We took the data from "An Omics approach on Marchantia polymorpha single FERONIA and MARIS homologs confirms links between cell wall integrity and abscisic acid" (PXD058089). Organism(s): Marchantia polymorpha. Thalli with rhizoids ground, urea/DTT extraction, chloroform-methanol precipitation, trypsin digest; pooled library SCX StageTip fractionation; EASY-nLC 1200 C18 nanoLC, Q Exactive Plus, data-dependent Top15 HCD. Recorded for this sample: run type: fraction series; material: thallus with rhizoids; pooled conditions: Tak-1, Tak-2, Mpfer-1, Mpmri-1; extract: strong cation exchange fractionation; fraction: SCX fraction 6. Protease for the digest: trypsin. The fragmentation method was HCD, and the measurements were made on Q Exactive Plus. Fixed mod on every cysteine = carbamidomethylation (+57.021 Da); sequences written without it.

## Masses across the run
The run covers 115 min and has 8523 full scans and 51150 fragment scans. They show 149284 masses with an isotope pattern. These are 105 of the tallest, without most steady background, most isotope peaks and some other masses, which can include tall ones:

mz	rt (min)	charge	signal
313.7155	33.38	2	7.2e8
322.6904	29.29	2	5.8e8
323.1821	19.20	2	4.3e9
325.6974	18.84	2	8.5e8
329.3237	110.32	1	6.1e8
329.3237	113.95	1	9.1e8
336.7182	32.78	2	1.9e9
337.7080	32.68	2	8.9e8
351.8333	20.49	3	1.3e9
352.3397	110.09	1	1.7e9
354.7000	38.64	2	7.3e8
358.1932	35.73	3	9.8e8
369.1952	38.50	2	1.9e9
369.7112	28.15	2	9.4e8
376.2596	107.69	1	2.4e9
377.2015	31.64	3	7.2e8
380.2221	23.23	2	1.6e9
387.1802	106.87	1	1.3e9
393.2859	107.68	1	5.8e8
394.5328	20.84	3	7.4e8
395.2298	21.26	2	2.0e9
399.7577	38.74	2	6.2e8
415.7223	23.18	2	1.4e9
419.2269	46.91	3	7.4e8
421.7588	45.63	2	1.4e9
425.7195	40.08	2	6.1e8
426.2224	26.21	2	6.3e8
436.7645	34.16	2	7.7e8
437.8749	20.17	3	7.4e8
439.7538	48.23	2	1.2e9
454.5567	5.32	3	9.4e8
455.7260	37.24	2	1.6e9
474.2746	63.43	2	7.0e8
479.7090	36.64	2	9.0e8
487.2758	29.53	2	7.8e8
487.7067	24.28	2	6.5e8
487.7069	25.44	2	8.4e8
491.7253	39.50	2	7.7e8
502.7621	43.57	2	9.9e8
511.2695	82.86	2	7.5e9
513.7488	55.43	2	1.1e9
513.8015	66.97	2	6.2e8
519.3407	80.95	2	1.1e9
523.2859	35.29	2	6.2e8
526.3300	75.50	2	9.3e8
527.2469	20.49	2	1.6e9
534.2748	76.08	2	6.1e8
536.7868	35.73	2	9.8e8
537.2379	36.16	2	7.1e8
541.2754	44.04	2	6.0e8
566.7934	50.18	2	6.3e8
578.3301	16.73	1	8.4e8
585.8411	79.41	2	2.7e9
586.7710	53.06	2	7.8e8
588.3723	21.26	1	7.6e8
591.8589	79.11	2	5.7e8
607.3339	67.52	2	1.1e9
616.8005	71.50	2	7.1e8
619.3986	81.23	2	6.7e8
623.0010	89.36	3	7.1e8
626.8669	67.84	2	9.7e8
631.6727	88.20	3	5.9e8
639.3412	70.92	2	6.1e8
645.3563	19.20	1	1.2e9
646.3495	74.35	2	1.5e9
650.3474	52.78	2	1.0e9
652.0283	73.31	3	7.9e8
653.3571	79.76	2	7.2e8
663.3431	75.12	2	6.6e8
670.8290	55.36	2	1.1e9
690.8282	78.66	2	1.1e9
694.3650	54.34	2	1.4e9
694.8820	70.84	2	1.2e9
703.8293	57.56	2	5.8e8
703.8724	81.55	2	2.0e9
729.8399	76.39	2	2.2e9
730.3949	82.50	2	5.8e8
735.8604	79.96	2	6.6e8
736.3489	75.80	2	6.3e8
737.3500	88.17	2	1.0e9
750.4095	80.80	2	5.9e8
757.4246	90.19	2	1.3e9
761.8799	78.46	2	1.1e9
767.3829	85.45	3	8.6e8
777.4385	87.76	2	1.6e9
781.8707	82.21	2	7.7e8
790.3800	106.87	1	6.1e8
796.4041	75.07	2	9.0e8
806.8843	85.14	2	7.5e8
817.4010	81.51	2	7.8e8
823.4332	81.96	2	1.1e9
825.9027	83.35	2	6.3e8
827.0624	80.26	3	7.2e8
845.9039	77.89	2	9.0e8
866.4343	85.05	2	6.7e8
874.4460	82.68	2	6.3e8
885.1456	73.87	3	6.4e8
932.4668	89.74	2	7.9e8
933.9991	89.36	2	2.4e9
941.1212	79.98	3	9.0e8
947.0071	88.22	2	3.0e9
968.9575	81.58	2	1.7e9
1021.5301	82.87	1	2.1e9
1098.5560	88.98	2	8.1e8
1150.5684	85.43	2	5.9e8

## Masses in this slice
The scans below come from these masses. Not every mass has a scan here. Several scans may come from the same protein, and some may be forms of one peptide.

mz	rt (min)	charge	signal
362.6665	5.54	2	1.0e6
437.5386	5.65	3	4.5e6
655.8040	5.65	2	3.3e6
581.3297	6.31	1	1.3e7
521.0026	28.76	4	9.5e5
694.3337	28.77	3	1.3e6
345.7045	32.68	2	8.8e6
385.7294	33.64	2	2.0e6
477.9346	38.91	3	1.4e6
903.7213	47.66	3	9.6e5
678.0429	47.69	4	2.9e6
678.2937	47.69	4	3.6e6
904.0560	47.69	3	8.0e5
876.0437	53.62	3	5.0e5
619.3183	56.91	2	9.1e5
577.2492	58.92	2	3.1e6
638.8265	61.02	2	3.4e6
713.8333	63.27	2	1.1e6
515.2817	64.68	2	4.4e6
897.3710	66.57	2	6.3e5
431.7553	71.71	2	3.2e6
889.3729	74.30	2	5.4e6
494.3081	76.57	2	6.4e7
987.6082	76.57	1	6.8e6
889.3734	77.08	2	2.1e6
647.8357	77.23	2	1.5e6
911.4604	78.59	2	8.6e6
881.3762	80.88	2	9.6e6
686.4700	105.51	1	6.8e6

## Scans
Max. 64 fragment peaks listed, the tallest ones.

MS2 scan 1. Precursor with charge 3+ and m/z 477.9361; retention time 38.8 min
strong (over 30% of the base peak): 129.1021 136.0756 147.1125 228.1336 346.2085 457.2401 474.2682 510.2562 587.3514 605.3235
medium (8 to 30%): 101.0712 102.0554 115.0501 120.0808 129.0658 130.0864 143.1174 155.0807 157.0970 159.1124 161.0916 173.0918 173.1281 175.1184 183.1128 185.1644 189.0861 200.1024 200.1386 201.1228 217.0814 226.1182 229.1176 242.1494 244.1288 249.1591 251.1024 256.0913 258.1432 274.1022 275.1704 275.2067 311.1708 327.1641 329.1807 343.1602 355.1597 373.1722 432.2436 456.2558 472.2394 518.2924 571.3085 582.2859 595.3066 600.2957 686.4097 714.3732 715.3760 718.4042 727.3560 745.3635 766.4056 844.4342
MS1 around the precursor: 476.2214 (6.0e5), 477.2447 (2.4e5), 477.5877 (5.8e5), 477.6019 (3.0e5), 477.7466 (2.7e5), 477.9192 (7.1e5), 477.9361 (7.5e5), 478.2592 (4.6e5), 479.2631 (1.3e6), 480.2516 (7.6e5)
Interpretation: AKELESSVLQAQK selected as M+1
Est. probability: 0.99
Source protein: Uncharacterized protein (AXG93_3128s1140, A0A176WED1)
Identified fragments: 129.1021 y1-H2O; 587.3514 y5; 147.1125 y1; 457.2401 y4-NH3; 474.2682 y4; 346.2085 y3; 130.0864 y1-NH3; 101.0712 imm Q; 102.0554 imm E; 200.1386 b2; 329.1807 b3; 258.1432 y2-NH3; 727.3560 b7-H2O; 745.3635 b7; 183.1128 b2-NH3; 275.1704 y2; 571.3085 b5; 844.4342 b8; 686.4097 y6; 456.2558 y4-H2O; 311.1708 b3-H2O

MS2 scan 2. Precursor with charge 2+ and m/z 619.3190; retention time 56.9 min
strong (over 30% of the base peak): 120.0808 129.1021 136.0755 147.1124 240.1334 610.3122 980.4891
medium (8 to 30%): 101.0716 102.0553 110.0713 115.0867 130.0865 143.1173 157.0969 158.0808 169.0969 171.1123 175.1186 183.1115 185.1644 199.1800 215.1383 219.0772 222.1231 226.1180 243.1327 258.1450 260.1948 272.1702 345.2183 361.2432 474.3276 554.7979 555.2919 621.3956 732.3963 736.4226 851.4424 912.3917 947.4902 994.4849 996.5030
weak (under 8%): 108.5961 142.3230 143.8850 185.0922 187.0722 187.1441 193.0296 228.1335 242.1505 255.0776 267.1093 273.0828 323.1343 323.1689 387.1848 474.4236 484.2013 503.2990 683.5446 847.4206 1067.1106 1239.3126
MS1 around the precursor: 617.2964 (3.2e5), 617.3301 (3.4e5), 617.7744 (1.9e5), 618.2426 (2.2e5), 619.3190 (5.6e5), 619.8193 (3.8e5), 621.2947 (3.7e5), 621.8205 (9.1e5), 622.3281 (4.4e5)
Interpretation: EKEDDFLTIK
Est. probability: 0.99
Source protein: Uncharacterized protein (AXG93_3105s1250, A0A176WJ96)
Identified fragments: 129.1021 y1-H2O; 147.1124 y1; 980.4891 y8; 240.1334 b2-H2O; 610.3122 p-H2O++; 120.0808 imm F; 851.4424 y7; 130.0865 y1-NH3; 260.1948 y2; 621.3956 y5; 554.7979 y9++; 361.2432 y3; 102.0553 a1; 736.4226 y6; 258.1450 b2; 474.3276 y4; 484.2013 b4-H2O; 387.1848 b3

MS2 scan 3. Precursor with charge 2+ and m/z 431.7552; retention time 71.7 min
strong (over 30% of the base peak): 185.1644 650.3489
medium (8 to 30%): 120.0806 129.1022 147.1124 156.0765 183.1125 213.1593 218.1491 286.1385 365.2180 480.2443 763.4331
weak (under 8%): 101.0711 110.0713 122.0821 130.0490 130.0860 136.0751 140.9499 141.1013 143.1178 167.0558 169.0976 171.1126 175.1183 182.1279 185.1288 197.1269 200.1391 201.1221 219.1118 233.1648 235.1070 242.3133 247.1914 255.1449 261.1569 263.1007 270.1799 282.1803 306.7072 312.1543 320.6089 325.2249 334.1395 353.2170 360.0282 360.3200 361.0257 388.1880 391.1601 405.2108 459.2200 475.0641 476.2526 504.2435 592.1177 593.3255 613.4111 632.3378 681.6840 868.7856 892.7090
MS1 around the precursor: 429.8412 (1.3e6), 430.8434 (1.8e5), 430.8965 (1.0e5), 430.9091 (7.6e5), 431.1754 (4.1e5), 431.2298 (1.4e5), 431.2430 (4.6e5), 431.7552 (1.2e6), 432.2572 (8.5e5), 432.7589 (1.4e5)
Interpretation: VIGLDFAK
Est. probability: 0.99
Source protein: 2-phytyl-1,4-beta-naphthoquinone methyltransferase, chloroplastic (MENG, A0AAF6BFI2)
Identified fragments: 185.1644 a2; 650.3489 y6; 286.1385 internal GLD; 763.4331 y7; 365.2180 y3; 218.1491 y2; 213.1593 b2; 147.1124 y1; 120.0806 imm F; 480.2443 y4; 129.1022 y1-H2O; 130.0860 y1-NH3; 200.1391 y2-H2O; 171.1126 internal IG; 593.3255 y5; 143.1178 internal IG-CO; 235.1070 internal DF-CO; 334.1395 internal DFA; 270.1799 b3; 201.1221 y2-NH3; 263.1007 internal DF; 632.3378 y6-H2O; 219.1118 internal FA

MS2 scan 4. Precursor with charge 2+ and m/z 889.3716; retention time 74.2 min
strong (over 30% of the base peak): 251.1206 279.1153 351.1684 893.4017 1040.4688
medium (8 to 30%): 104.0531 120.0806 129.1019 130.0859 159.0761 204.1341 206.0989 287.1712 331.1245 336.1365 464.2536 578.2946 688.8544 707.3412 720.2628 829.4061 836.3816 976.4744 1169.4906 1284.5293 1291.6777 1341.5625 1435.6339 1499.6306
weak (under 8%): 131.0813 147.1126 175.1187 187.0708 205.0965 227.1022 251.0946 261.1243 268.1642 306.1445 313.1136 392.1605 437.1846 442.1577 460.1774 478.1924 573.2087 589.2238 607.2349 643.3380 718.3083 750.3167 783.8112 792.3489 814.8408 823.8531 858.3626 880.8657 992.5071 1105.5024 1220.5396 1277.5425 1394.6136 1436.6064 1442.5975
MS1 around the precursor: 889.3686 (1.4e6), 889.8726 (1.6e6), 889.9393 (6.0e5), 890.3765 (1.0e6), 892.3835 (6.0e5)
Interpretation: MFGTGDEFGEENIM[Oxidation]GK
Est. probability: 0.99
Source protein: ArsA/GET3 Anion-transporting ATPase-like domain-containing protein (AXG93_4542s1390, A0A176W0L7)
Identified fragments: 251.1206 a2; 893.4017 y8; 351.1684 y3; 1040.4688 y9; 279.1153 b2; 1341.5625 y12; 204.1341 y2; 336.1365 b3; 120.0806 imm F; 829.4061 y8-CH4SO; 104.0531 imm M; 578.2946 y5; 707.3412 y6; 1499.6306 y14; 1435.6339 y14-CH4SO; 976.4744 y9-CH4SO; 129.1019 y1-H2O; 464.2536 y4; 159.0761 internal GT; 836.3816 y7; 287.1712 y3-CH4SO; 720.2628 b7-H2O; 1284.5293 y11; 331.1245 internal GTGD; 130.0859 y1-NH3; 147.1126 y1; 1220.5396 y11-CH4SO; 437.1846 b4; 814.8408 y15-H2O++; 306.1445 internal FGT; 823.8531 y15++; 880.8657 p-NH3++; 750.3167 y14++; 1442.5975 y13; 643.3380 y6-CH4SO; 205.0965 internal FG; 187.0708 internal GE; 131.0813 internal GT-CO; 261.1243 internal IM[Oxidation]

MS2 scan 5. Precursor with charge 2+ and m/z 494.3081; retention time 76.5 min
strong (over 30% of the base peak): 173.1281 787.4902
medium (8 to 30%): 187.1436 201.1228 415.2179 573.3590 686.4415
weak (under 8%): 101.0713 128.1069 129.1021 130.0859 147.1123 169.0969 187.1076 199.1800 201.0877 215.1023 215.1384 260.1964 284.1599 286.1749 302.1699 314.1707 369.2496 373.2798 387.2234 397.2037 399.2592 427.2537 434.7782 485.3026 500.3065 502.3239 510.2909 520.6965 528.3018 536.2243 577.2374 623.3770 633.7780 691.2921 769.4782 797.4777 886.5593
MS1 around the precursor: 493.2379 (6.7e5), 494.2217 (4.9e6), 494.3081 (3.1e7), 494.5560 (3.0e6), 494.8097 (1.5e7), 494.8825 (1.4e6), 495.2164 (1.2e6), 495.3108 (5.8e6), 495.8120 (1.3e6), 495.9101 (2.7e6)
Interpretation: TVTIAEIIK
Est. probability: 0.99
Source protein: DNA/RNA-binding protein Alba-like domain-containing protein (Mp_3g02600, A0AAF6AWR5)
Identified fragments: 173.1281 a2; 787.4902 y7; 201.1228 b2; 573.3590 y5; 415.2179 internal TIAE; 187.1436 internal TI-CO; 686.4415 y6; 314.1707 internal IAE; 129.1021 y1-H2O; 147.1123 y1; 373.2798 y3; 260.1964 y2; 215.1384 internal TI; 427.2537 internal IAEI; 485.3026 p-H2O++; 284.1599 b3-H2O; 286.1749 internal TIA; 502.3239 y4; 302.1699 b3; 201.0877 internal AE; 130.0859 y1-NH3; 434.7782 y8-H2O++; 886.5593 y8; 769.4782 y7-H2O

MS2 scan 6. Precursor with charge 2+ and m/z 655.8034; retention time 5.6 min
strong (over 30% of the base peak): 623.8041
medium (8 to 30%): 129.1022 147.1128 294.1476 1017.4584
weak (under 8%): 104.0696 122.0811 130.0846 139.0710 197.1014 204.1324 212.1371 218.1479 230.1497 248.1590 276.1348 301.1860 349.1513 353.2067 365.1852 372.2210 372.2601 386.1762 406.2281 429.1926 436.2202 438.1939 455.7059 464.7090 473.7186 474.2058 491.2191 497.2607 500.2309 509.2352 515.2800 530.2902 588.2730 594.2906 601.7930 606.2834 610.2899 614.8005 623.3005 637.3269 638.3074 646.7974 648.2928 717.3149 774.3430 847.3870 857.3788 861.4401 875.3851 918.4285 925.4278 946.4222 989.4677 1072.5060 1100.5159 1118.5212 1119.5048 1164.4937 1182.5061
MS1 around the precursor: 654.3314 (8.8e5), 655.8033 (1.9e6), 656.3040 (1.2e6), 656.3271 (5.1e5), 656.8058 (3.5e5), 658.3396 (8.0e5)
Interpretation: GRGDTTEGTAAM[Oxidation]K
Est. probability: 0.99
Source protein: DNA/RNA-binding protein Alba-like domain-containing protein (Mp_3g02600, A0AAF6AWR5)
Identified fragments: 623.8041 p-CH4SO++; 1017.4584 b11; 129.1022 y1-H2O; 147.1128 y1; 294.1476 y2; 946.4222 b10; 230.1497 y2-CH4SO; 464.7090 b10-H2O++; 646.7974 p-H2O++; 386.1762 b4; 365.1852 y3; 717.3149 b7; 1164.4937 b12; 989.4677 a11; 301.1860 y3-CH4SO; 130.0846 y1-NH3; 875.3851 b9; 509.2352 b11++; 429.1926 b9-H2O++; 500.2309 b11-H2O++; 594.2906 y6; 473.7186 b10++; 918.4285 a10; 276.1348 y2-H2O; 438.1939 b9++; 197.1014 b2-NH3; 436.2202 y4; 372.2210 y4-CH4SO; 774.3430 b8; 857.3788 b9-H2O; 530.2902 y6-CH4SO; 847.3870 a9; 925.4278 y9; 588.2730 b6

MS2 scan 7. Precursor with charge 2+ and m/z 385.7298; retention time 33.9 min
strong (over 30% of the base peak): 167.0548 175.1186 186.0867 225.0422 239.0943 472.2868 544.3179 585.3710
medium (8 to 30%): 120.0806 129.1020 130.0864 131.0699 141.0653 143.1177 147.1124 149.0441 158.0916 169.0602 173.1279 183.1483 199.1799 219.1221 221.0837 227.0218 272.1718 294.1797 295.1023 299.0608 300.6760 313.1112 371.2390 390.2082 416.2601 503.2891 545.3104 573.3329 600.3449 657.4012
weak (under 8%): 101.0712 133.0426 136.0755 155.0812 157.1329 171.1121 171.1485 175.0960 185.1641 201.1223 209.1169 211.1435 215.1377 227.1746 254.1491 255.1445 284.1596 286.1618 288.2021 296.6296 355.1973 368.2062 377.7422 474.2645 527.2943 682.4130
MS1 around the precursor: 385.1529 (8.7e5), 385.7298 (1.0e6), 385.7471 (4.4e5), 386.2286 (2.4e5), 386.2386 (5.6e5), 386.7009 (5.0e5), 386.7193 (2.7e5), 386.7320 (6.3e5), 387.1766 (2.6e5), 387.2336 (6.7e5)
Interpretation: ANLTVPR
Est. probability: 0.98
Source protein: CP-type G domain-containing protein (Mp_6g19500, A0AAF6BTU2)
Identified fragments: 472.2868 y4; 186.0867 b2; 585.3710 y5; 175.1186 y1; 371.2390 y3; 272.1718 y2; 169.0602 b2-NH3; 158.0916 a2; 255.1445 y2-NH3

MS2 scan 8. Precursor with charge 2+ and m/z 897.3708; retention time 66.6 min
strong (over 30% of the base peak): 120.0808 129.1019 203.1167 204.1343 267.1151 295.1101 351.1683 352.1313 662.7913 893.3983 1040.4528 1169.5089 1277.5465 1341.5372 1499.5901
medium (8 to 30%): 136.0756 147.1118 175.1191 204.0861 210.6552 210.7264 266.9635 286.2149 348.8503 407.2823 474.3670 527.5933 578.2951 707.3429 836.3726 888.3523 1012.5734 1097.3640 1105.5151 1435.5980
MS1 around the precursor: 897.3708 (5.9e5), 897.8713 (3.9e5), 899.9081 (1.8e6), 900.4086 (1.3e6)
Against scan 4, this peptide measures about 16.00 Da heavier. Recurring here: that scan's y1, y2, y3, y5, y6, y7 and y8. Moved by the same mass: scan 4's b2 to 295.1101, b3 to 352.1313.
Interpretation: M[Oxidation]FGTGDEFGEENIM[Oxidation]GK
Est. probability: 0.99
Source protein: ArsA/GET3 Anion-transporting ATPase-like domain-containing protein (AXG93_4542s1390, A0A176W0L7)
Identified fragments: 267.1151 a2; 295.1101 b2; 893.3983 y8; 129.1019 y1-H2O; 351.1683 y3; 120.0808 imm F; 1169.5089 y10; 204.1343 y2; 352.1313 b3; 888.3523 p-H2O++; 578.2951 y5; 1105.5151 y10-CH4SO; 707.3429 y6; 836.3726 y7; 147.1118 y1

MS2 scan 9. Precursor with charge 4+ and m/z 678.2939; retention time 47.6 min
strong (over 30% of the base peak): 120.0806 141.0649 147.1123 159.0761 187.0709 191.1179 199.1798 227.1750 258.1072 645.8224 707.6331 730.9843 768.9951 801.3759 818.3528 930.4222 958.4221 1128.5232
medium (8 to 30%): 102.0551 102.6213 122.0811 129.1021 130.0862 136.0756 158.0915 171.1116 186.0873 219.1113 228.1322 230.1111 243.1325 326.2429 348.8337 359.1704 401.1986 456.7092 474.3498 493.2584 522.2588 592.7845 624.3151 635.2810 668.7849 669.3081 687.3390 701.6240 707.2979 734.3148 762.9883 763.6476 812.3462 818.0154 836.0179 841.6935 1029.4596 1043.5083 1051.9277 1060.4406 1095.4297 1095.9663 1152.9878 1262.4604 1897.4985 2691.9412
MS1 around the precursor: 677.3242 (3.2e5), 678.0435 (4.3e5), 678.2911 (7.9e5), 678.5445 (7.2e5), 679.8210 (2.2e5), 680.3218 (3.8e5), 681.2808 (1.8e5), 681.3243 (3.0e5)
Interpretation: ADAFNASESRDDEEELENGHSASTK selected as M+1
Est. probability: 0.99
Source protein: Uncharacterized protein (AXG93_620s1020, A0A176VT15)
Identified fragments: 120.0806 imm F; 187.0709 b2; 768.9951 y21+++; 258.1072 b3; 730.9843 y20+++; 191.1179 internal AF-CO; 159.0761 a2; 930.4222 y9; 707.6331 y19+++ M+1; 801.3759 y8; 818.3528 y22+++ M+1; 147.1123 y1; 707.2979 y19+++; 102.0551 imm E; 1060.4406 y19++; 687.3390 y7; 129.1021 y1-H2O; 219.1113 internal AF; 1095.9663 y20++; 1043.5083 y10; 522.2588 y10++; 186.0873 internal NA; 818.0154 y22+++; 401.1986 y8++; 1152.9878 y21++; 1051.9277 y19-NH3++; 243.1325 internal EL; 635.2810 y17+++; 841.6935 y23+++; 493.2584 y5; 130.0862 y1-NH3; 456.7092 y9-H2O++; 158.0915 internal NA-CO; 230.1111 a3

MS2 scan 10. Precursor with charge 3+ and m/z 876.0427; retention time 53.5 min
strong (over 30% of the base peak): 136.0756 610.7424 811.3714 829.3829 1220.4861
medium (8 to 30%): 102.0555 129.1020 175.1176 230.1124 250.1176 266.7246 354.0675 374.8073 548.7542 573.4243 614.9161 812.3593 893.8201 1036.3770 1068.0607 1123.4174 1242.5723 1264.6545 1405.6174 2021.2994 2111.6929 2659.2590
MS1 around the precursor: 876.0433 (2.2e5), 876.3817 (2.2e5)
Interpretation: IEHSQSFPSTQYPSGGDMGGGDENK selected as M+1
Est. probability: 0.60
Source protein: Uncharacterized protein (AXG93_592s1080, A0A176VDK5), if the peptide is right
Identified fragments: 1220.4861 y13; 610.7424 y13++; 136.0756 imm Y; 829.3829 b7; 811.3714 b7-H2O; 1242.5723 b11; 1123.4174 y12; 230.1124 internal TQ; 129.1020 y1-H2O; 812.3593 b7-NH3; 1405.6174 b12; 548.7542 b10-H2O++; 102.0555 imm E

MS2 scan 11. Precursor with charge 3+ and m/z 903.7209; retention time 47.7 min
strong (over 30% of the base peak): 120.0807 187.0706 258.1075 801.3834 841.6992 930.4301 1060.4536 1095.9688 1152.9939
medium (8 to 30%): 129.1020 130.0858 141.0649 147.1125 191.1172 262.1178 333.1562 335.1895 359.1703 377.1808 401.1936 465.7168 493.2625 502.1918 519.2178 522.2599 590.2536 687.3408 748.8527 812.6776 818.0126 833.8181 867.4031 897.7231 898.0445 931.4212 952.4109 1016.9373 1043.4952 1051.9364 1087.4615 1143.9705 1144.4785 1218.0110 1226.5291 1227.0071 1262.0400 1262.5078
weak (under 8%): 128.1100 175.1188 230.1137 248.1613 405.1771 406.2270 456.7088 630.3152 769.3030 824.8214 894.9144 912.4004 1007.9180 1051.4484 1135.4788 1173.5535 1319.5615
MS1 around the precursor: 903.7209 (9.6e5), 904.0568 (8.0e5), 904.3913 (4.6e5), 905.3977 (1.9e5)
Interpretation: ADAFNASESRDDEEELENGHSASTK
Est. probability: 0.99
Source protein: Uncharacterized protein (AXG93_620s1020, A0A176VT15)
Identified fragments: 1152.9939 y21++; 258.1075 b3; 1060.4536 y19++; 1095.9688 y20++; 930.4301 y9; 801.3834 y8; 120.0807 imm F; 841.6992 y23+++; 187.0706 b2; 1144.4785 y21-NH3++; 1226.5291 y22++; 897.7231 p-H2O+++; 493.2625 y5; 1143.9705 b21-NH3++; 377.1808 a4; 898.0445 p-NH3+++; 952.4109 y17++; 1043.4952 y10; 522.2599 y10++; 687.3408 y7; 502.1918 b5-NH3; 1262.5078 b12-NH3; 401.1936 y8++; 1051.9364 y19-NH3++; 129.1020 y1-H2O; 333.1562 internal AFN; 147.1125 y1; 1218.0110 y22-NH3++; 335.1895 y3; 519.2178 b5; 1262.0400 y23++; 262.1178 internal FN; 833.8181 b15++; 1016.9373 y18++; 1087.4615 y20-NH3++; 590.2536 b6; 465.7168 y9++; 130.0858 y1-NH3; 1319.5615 y24++; 406.2270 y4; 456.7088 y9-H2O++; 824.8214 b15-H2O++; 1007.9180 y18-H2O++; 769.3030 b14++; 912.4004 y9-H2O; 1051.4484 y19-H2O++; 230.1137 a3; 630.3152 y6; 405.1771 b4; 248.1613 y2

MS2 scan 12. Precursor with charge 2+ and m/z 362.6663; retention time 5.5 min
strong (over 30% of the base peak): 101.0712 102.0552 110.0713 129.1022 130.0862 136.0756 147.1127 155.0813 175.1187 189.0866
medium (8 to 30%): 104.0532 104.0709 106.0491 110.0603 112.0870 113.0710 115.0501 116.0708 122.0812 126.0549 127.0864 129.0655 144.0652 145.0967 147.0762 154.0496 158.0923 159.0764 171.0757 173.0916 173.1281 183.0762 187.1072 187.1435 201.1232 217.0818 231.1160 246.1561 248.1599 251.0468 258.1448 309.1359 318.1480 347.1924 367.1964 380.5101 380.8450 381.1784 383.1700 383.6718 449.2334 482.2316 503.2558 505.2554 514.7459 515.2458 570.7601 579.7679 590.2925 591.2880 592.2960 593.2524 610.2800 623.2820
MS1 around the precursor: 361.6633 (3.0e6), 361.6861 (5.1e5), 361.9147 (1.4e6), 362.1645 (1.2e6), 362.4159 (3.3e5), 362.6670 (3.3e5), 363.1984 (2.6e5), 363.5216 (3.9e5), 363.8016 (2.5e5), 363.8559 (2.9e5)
Interpretation: unknown

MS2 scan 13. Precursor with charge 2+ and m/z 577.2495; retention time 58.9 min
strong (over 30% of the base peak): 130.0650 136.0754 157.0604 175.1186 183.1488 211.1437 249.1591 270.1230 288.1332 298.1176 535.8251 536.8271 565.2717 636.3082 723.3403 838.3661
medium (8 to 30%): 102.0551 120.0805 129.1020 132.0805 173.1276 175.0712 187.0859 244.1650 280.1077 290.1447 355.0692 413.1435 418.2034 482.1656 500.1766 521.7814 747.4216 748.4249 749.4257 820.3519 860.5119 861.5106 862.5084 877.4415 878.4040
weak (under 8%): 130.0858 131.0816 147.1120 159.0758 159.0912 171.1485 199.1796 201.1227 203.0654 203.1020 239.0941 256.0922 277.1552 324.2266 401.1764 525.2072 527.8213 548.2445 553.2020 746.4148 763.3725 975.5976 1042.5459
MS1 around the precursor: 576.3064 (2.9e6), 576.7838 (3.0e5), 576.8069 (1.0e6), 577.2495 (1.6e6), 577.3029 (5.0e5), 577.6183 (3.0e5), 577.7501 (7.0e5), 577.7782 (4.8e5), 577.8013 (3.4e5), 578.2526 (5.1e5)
Interpretation: EWDSAFQDR
Est. probability: 0.99
Source protein: Uncharacterized protein (AXG93_592s1080, A0A176VDK5)
Identified fragments: 838.3661 y7; 565.2717 y4; 723.3403 y6; 298.1176 b2-H2O; 636.3082 y5; 175.1186 y1; 288.1332 a2; 418.2034 y3; 413.1435 b3-H2O; 120.0805 imm F; 290.1447 y2; 175.0712 internal DS-CO; 500.1766 b4-H2O; 102.0551 a1; 820.3519 y7-H2O; 203.0654 internal DS; 131.0816 internal SA-CO; 159.0912 imm W; 401.1764 y3-NH3; 159.0758 internal SA; 548.2445 y4-NH3

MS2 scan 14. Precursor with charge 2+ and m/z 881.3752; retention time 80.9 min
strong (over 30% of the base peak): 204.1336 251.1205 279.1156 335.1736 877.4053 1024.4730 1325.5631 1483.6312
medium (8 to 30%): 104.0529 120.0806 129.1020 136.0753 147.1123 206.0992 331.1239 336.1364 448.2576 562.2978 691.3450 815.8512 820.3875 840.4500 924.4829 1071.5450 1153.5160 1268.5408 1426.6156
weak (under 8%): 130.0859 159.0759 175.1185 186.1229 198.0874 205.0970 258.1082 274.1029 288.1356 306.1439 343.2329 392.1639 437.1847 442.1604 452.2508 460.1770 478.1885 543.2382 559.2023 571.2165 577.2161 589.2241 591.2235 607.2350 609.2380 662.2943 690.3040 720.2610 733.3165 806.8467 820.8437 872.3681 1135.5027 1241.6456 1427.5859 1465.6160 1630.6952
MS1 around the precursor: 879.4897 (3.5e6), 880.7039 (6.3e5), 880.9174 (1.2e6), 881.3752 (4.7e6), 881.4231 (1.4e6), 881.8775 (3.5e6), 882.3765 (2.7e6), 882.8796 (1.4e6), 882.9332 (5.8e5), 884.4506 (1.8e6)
Against scan 4, this peptide measures about 15.99 Da lighter. Recurring here: that scan's b2, b3, b4, y1 and y2. Moved by the same mass: scan 4's y3 to 335.1736, y4 to 448.2576, y5 to 562.2978, y6 to 691.3450, y7 to 820.3875.
Interpretation: MFGTGDEFGEENIMGK
Est. probability: 0.99
Source protein: ArsA/GET3 Anion-transporting ATPase-like domain-containing protein (AXG93_4542s1390, A0A176W0L7)
Identified fragments: 251.1205 a2; 877.4053 y8; 335.1736 y3; 204.1336 y2; 1483.6312 y14; 1024.4730 y9; 1325.5631 y12; 279.1156 b2; 336.1364 b3; 104.0529 imm M; 120.0806 imm F; 1153.5160 y10; 691.3450 y6; 1268.5408 y11; 147.1123 y1; 129.1020 y1-H2O; 562.2978 y5; 1426.6156 y13; 448.2576 y4; 820.3875 y7; 331.1239 internal GTGD; 815.8512 y15++; 806.8467 y15-H2O++; 186.1229 y2-H2O; 733.3165 y14-H2O++; 159.0759 internal GT; 306.1439 internal FGT; 1465.6160 y14-H2O; 872.3681 p-H2O++; 437.1847 b4; 288.1356 internal FGT-H2O; 720.2610 b7-H2O; 1135.5027 y10-H2O; 130.0859 y1-NH3; 1427.5859 b13; 1630.6952 y15; 274.1029 internal TGD; 591.2235 b6-H2O; 609.2380 b6; 205.0970 internal FG

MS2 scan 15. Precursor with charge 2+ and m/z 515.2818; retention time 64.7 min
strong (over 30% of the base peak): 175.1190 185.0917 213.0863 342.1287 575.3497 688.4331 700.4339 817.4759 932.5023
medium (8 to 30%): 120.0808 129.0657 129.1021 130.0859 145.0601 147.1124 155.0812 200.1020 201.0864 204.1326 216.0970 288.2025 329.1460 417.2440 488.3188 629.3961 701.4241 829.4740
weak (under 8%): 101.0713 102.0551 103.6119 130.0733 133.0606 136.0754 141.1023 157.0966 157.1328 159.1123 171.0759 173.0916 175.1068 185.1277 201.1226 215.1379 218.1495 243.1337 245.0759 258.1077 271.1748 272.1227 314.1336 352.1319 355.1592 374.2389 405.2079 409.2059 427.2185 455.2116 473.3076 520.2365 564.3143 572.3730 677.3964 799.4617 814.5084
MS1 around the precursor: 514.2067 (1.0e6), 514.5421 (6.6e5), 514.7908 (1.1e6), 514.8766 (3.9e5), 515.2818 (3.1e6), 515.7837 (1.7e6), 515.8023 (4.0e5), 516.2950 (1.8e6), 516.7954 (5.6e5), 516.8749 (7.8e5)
Interpretation: EAEAIVELR
Est. probability: 0.95
Source protein: CP-type G domain-containing protein (Mp_6g19500, A0AAF6BTU2)
Identified fragments: 175.1190 y1; 700.4339 y6; 629.3961 y5; 288.2025 y2; 829.4740 y7; 201.0864 b2; 417.2440 y3; 271.1748 y2-NH3; 102.0551 a1; 173.0916 a2
Probably co-isolated: PDEISSIIR, charge 2, m/z 515.28; its peaks: 213.0863 b2; 342.1287 b3; 455.2116 b4; 488.3188 y4; 575.3497 y5; 688.4331 y6; 817.4759 y7; 932.5023 y8

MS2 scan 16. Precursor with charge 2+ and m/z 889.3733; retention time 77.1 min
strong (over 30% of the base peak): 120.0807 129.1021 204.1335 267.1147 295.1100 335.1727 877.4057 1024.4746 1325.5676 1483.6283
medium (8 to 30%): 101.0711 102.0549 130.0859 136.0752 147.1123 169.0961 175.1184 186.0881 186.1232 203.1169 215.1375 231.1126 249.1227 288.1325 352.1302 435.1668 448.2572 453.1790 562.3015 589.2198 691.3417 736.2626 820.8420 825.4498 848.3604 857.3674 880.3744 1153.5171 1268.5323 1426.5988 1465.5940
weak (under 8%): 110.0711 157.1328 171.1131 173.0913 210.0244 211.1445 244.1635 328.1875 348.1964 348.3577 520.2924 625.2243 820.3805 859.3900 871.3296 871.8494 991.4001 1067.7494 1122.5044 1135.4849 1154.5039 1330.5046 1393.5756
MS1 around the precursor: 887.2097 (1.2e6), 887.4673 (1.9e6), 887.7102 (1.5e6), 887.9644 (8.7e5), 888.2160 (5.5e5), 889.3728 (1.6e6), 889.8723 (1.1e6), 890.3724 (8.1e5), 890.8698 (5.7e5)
Compared with scan 8, this peptide measures about 16.00 Da lighter. The peaks in common include that scan's b2, b3, y1 and y2. Shifted by that mass: that scan's y3 to 335.1727, y5 to 562.3015, y6 to 691.3417, y7 to 820.3805, y8 to 877.4057.
Interpretation: M[Oxidation]FGTGDEFGEENIMGK
Est. probability: 0.99
Source protein: ArsA/GET3 Anion-transporting ATPase-like domain-containing protein (AXG93_4542s1390, A0A176W0L7)
Identified fragments: 267.1147 a2; 335.1727 y3; 877.4057 y8; 204.1335 y2; 1024.4746 y9; 295.1100 b2; 129.1021 y1-H2O; 1483.6283 y14; 1325.5676 y12; 120.0807 imm F; 352.1302 b3; 147.1123 y1; 1153.5171 y10; 562.3015 y5; 1426.5988 y13; 880.3744 p-H2O++; 691.3417 y6; 448.2572 y4; 1268.5323 y11; 453.1790 b4; 130.0859 y1-NH3; 102.0549 imm E; 186.1232 y2-H2O; 288.1325 b3-CH4SO; 231.1126 b2-CH4SO; 857.3674 p-CH4SO++; 736.2626 b7-H2O; 435.1668 b4-H2O; 820.3805 y7; 625.2243 b6; 859.3900 y8-H2O

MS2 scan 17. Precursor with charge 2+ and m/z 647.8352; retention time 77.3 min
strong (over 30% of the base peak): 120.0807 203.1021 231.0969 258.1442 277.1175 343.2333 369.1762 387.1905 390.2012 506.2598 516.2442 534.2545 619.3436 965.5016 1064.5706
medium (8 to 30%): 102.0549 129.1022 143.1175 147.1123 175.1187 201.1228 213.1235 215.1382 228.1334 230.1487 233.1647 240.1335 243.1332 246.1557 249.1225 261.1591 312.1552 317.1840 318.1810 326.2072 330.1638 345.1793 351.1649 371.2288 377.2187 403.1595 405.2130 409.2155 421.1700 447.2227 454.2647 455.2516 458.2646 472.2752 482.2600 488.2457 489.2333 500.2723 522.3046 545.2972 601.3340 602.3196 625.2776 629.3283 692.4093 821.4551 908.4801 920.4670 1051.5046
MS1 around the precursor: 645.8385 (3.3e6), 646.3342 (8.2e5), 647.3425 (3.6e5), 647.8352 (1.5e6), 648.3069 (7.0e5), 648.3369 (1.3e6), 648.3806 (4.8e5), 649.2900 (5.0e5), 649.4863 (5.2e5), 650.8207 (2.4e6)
Interpretation: TEVGSEGLLSFR
Est. probability: 0.99
Source protein: Uncharacterized protein (AXG93_592s1080, A0A176VDK5)
Identified fragments: 120.0807 imm F; 231.0969 b2; 965.5016 y9; 387.1905 b4; 369.1762 b4-H2O; 203.1021 a2; 1064.5706 y10; 692.4093 y6; 371.2288 internal GLLS; 175.1187 y1; 908.4801 y8; 312.1552 b3-H2O; 821.4551 y7; 330.1638 b3; 522.3046 y4; 102.0549 imm E; 409.2155 y3

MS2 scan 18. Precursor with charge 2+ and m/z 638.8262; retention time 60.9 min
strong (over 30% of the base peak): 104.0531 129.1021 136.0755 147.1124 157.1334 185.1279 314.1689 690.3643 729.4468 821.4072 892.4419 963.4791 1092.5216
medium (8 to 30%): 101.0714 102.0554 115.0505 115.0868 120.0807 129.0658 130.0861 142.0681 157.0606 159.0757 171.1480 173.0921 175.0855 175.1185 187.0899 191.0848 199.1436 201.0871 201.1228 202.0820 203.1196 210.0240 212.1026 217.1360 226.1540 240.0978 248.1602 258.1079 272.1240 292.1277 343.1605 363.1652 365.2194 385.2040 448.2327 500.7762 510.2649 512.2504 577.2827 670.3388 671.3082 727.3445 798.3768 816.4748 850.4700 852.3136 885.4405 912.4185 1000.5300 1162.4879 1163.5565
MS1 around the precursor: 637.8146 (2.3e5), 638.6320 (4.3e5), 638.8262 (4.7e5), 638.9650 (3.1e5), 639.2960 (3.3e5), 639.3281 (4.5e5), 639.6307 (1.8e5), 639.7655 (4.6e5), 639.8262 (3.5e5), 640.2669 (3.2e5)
Interpretation: IAEAAMLEAETK
Est. probability: 0.99
Source protein: Uncharacterized protein (AXG93_3128s1140, A0A176WED1)
Identified fragments: 185.1279 b2; 157.1334 a2; 1092.5216 y10; 892.4419 y8; 821.4072 y7; 129.1021 y1-H2O; 104.0531 imm M; 963.4791 y9; 147.1124 y1; 314.1689 b3; 690.3643 y6; 577.2827 y5; 1163.5565 y11; 201.0871 internal AE; 130.0861 y1-NH3; 272.1240 internal AEA; 248.1602 y2; 102.0554 imm E; 173.0921 internal AE-CO; 385.2040 b4; 343.1605 internal AEAA

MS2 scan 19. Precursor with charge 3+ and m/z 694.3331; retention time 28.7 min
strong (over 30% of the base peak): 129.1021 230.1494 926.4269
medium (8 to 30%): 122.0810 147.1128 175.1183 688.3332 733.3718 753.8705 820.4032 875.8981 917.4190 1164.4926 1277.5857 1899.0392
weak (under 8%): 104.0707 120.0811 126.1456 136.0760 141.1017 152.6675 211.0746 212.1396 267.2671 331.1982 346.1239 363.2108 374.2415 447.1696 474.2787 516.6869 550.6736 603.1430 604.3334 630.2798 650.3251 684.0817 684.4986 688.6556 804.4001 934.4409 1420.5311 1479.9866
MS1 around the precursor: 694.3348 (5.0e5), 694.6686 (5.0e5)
Interpretation: TKTEDTKIDDNSETEGGLK
Est. probability: 0.99
Source protein: Uncharacterized protein (AXG93_592s1080, A0A176VDK5)
Identified fragments: 129.1021 y1-H2O; 926.4269 y17++; 230.1494 b2; 1164.4926 y11; 688.3332 p-H2O+++; 820.4032 y8; 917.4190 y9-NH3; 753.8705 y14++; 875.8981 y16++; 147.1128 y1; 1277.5857 y12; 733.3718 y7; 212.1396 b2-H2O; 604.3334 y6; 934.4409 y9; 374.2415 y4; 630.2798 y12-H2O++; 688.6556 p-NH3+++; 447.1696 internal TEDT; 331.1982 b3; 804.4001 b7; 346.1239 internal TED

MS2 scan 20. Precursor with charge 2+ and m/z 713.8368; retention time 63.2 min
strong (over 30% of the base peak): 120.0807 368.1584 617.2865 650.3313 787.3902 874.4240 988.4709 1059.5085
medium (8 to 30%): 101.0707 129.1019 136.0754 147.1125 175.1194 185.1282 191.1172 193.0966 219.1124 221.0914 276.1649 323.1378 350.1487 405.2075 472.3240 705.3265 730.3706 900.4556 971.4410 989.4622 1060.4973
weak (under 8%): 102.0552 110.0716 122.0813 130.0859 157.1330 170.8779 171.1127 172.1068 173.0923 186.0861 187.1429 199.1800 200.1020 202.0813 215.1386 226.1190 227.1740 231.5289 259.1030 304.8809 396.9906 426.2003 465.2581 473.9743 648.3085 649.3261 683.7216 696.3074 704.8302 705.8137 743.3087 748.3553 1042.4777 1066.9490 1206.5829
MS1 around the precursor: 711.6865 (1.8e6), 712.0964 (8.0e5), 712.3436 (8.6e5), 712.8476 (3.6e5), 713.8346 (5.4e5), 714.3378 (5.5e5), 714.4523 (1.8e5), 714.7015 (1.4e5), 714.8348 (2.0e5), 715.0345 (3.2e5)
Interpretation: GYFANSGLPDETR
Est. probability: 0.99
Source protein: CP-type G domain-containing protein (Mp_6g19500, A0AAF6BTU2)
Identified fragments: 617.2865 y5; 120.0807 imm F; 988.4709 y9; 787.3902 y7; 874.4240 y8; 1059.5085 y10; 368.1584 b3; 136.0754 imm Y; 193.0966 a2; 221.0914 b2; 175.1194 y1; 971.4410 y9-NH3; 405.2075 y3; 276.1649 y2; 219.1124 internal FA; 191.1172 internal FA-CO; 730.3706 y6; 705.3265 p-NH3++; 350.1487 b3-H2O; 1206.5829 y11; 202.0813 internal NS; 704.8302 p-H2O++; 102.0552 imm E; 186.0861 internal AN; 1042.4777 y10-NH3; 259.1030 internal NSG; 171.1127 internal GL

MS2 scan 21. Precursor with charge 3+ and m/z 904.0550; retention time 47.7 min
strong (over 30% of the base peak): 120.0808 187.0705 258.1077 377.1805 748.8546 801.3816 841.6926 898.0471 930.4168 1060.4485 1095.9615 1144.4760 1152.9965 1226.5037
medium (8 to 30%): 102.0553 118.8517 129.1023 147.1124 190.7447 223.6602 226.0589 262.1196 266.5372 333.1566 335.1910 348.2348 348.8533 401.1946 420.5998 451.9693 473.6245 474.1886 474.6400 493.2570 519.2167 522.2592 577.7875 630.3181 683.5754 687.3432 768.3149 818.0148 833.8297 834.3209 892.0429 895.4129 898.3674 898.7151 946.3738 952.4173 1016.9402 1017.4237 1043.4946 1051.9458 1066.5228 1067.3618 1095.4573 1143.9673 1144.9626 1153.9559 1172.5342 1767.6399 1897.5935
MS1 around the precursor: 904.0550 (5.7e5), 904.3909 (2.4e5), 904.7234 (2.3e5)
Interpretation: ADAFNASESRDDEEELENGHSASTK selected as M+1
Est. probability: 0.99
Source protein: Uncharacterized protein (AXG93_620s1020, A0A176VT15)
Identified fragments: 1152.9965 y21++; 1095.9615 y20++; 258.1077 b3; 1060.4485 y19++; 801.3816 y8; 930.4168 y9; 898.0471 p-NH3+++; 120.0808 imm F; 841.6926 y23+++; 1144.4760 y21-NH3++; 187.0705 b2; 952.4173 y17++; 493.2570 y5; 687.3432 y7; 129.1023 y1-H2O; 818.0148 y22+++; 1043.4946 y10; 333.1566 internal AFN; 147.1124 y1; 519.2167 b5; 522.2592 y10++; 1051.9458 y19-NH3++; 1172.5342 y11; 1143.9673 b21-NH3++; 474.1886 internal SRDD; 262.1196 internal FN; 1016.9402 y18++; 946.3738 b17-NH3++; 833.8297 b15++; 335.1910 y3; 630.3181 y6; 401.1946 y8++; 102.0553 imm E

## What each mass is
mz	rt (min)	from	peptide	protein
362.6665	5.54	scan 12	unknown	-
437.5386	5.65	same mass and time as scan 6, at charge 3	GRGDTTEGTAAM[Oxidation]K	DNA/RNA-binding protein Alba-like domain-containing protein (A0AAF6AWR5)
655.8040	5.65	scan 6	GRGDTTEGTAAM[Oxidation]K	DNA/RNA-binding protein Alba-like domain-containing protein (A0AAF6AWR5)
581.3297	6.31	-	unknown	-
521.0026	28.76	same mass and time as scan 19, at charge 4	TKTEDTKIDDNSETEGGLK	Uncharacterized protein (A0A176VDK5)
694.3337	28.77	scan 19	TKTEDTKIDDNSETEGGLK	Uncharacterized protein (A0A176VDK5)
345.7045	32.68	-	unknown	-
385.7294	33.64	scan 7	ANLTVPR	CP-type G domain-containing protein (A0AAF6BTU2)
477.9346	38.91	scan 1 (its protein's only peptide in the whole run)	AKELESSVLQAQK selected as M+1	Uncharacterized protein (A0A176WED1) (rests on one peptide)
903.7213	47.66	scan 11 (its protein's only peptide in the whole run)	ADAFNASESRDDEEELENGHSASTK	Uncharacterized protein (A0A176VT15) (rests on one peptide)
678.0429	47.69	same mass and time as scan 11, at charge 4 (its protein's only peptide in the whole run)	ADAFNASESRDDEEELENGHSASTK	Uncharacterized protein (A0A176VT15) (rests on one peptide)
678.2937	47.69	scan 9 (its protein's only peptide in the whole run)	ADAFNASESRDDEEELENGHSASTK selected as M+1	Uncharacterized protein (A0A176VT15) (rests on one peptide)
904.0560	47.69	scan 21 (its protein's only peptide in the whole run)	ADAFNASESRDDEEELENGHSASTK selected as M+1	Uncharacterized protein (A0A176VT15) (rests on one peptide)
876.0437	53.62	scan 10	IEHSQSFPSTQYPSGGDMGGGDENK selected as M+1 (uncertain)	Uncharacterized protein (A0A176VDK5), if the peptide is right
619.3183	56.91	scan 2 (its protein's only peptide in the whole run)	EKEDDFLTIK	Uncharacterized protein (A0A176WJ96) (rests on one peptide)
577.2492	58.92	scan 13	EWDSAFQDR	Uncharacterized protein (A0A176VDK5)
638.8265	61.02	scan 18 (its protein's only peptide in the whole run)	IAEAAMLEAETK	Uncharacterized protein (A0A176WED1) (rests on one peptide)
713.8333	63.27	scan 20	GYFANSGLPDETR	CP-type G domain-containing protein (A0AAF6BTU2)
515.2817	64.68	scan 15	EAEAIVELR	CP-type G domain-containing protein (A0AAF6BTU2)
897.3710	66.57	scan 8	M[Oxidation]FGTGDEFGEENIM[Oxidation]GK	ArsA/GET3 Anion-transporting ATPase-like domain-containing protein (A0A176W0L7)
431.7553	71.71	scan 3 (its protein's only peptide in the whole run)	VIGLDFAK	MENG (rests on one peptide)
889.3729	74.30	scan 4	MFGTGDEFGEENIM[Oxidation]GK	ArsA/GET3 Anion-transporting ATPase-like domain-containing protein (A0A176W0L7)
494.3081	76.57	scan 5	TVTIAEIIK	DNA/RNA-binding protein Alba-like domain-containing protein (A0AAF6AWR5)
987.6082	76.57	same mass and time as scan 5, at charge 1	TVTIAEIIK	DNA/RNA-binding protein Alba-like domain-containing protein (A0AAF6AWR5)
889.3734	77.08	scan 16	M[Oxidation]FGTGDEFGEENIMGK	ArsA/GET3 Anion-transporting ATPase-like domain-containing protein (A0A176W0L7)
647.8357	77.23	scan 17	TEVGSEGLLSFR	Uncharacterized protein (A0A176VDK5)
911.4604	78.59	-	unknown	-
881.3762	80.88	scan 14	MFGTGDEFGEENIMGK	ArsA/GET3 Anion-transporting ATPase-like domain-containing protein (A0A176W0L7)
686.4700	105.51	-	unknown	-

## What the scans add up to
- Scans 1 and 18: 2 peptides of Uncharacterized protein (AXG93_3128s1140, A0A176WED1). These scans cover residues 173-185 and 238-249 of its 508 residues.
- Scans 5 and 6: 2 peptides of DNA/RNA-binding protein Alba-like domain-containing protein (Mp_3g02600, A0AAF6AWR5). These scans cover residues 60-68 and 230-242 of its 299 residues.
- Scans 7, 15 and 20: 3 peptides of CP-type G domain-containing protein (Mp_6g19500, A0AAF6BTU2). These scans cover residues 102-108, 282-290 and 466-478 of its 694 residues.
- Scans 13, 17 and 19: 3 peptides of Uncharacterized protein (AXG93_592s1080, A0A176VDK5). These scans cover residues 202-220, 443-451 and 455-466 of its 878 residues. Scan 10 may belong here too.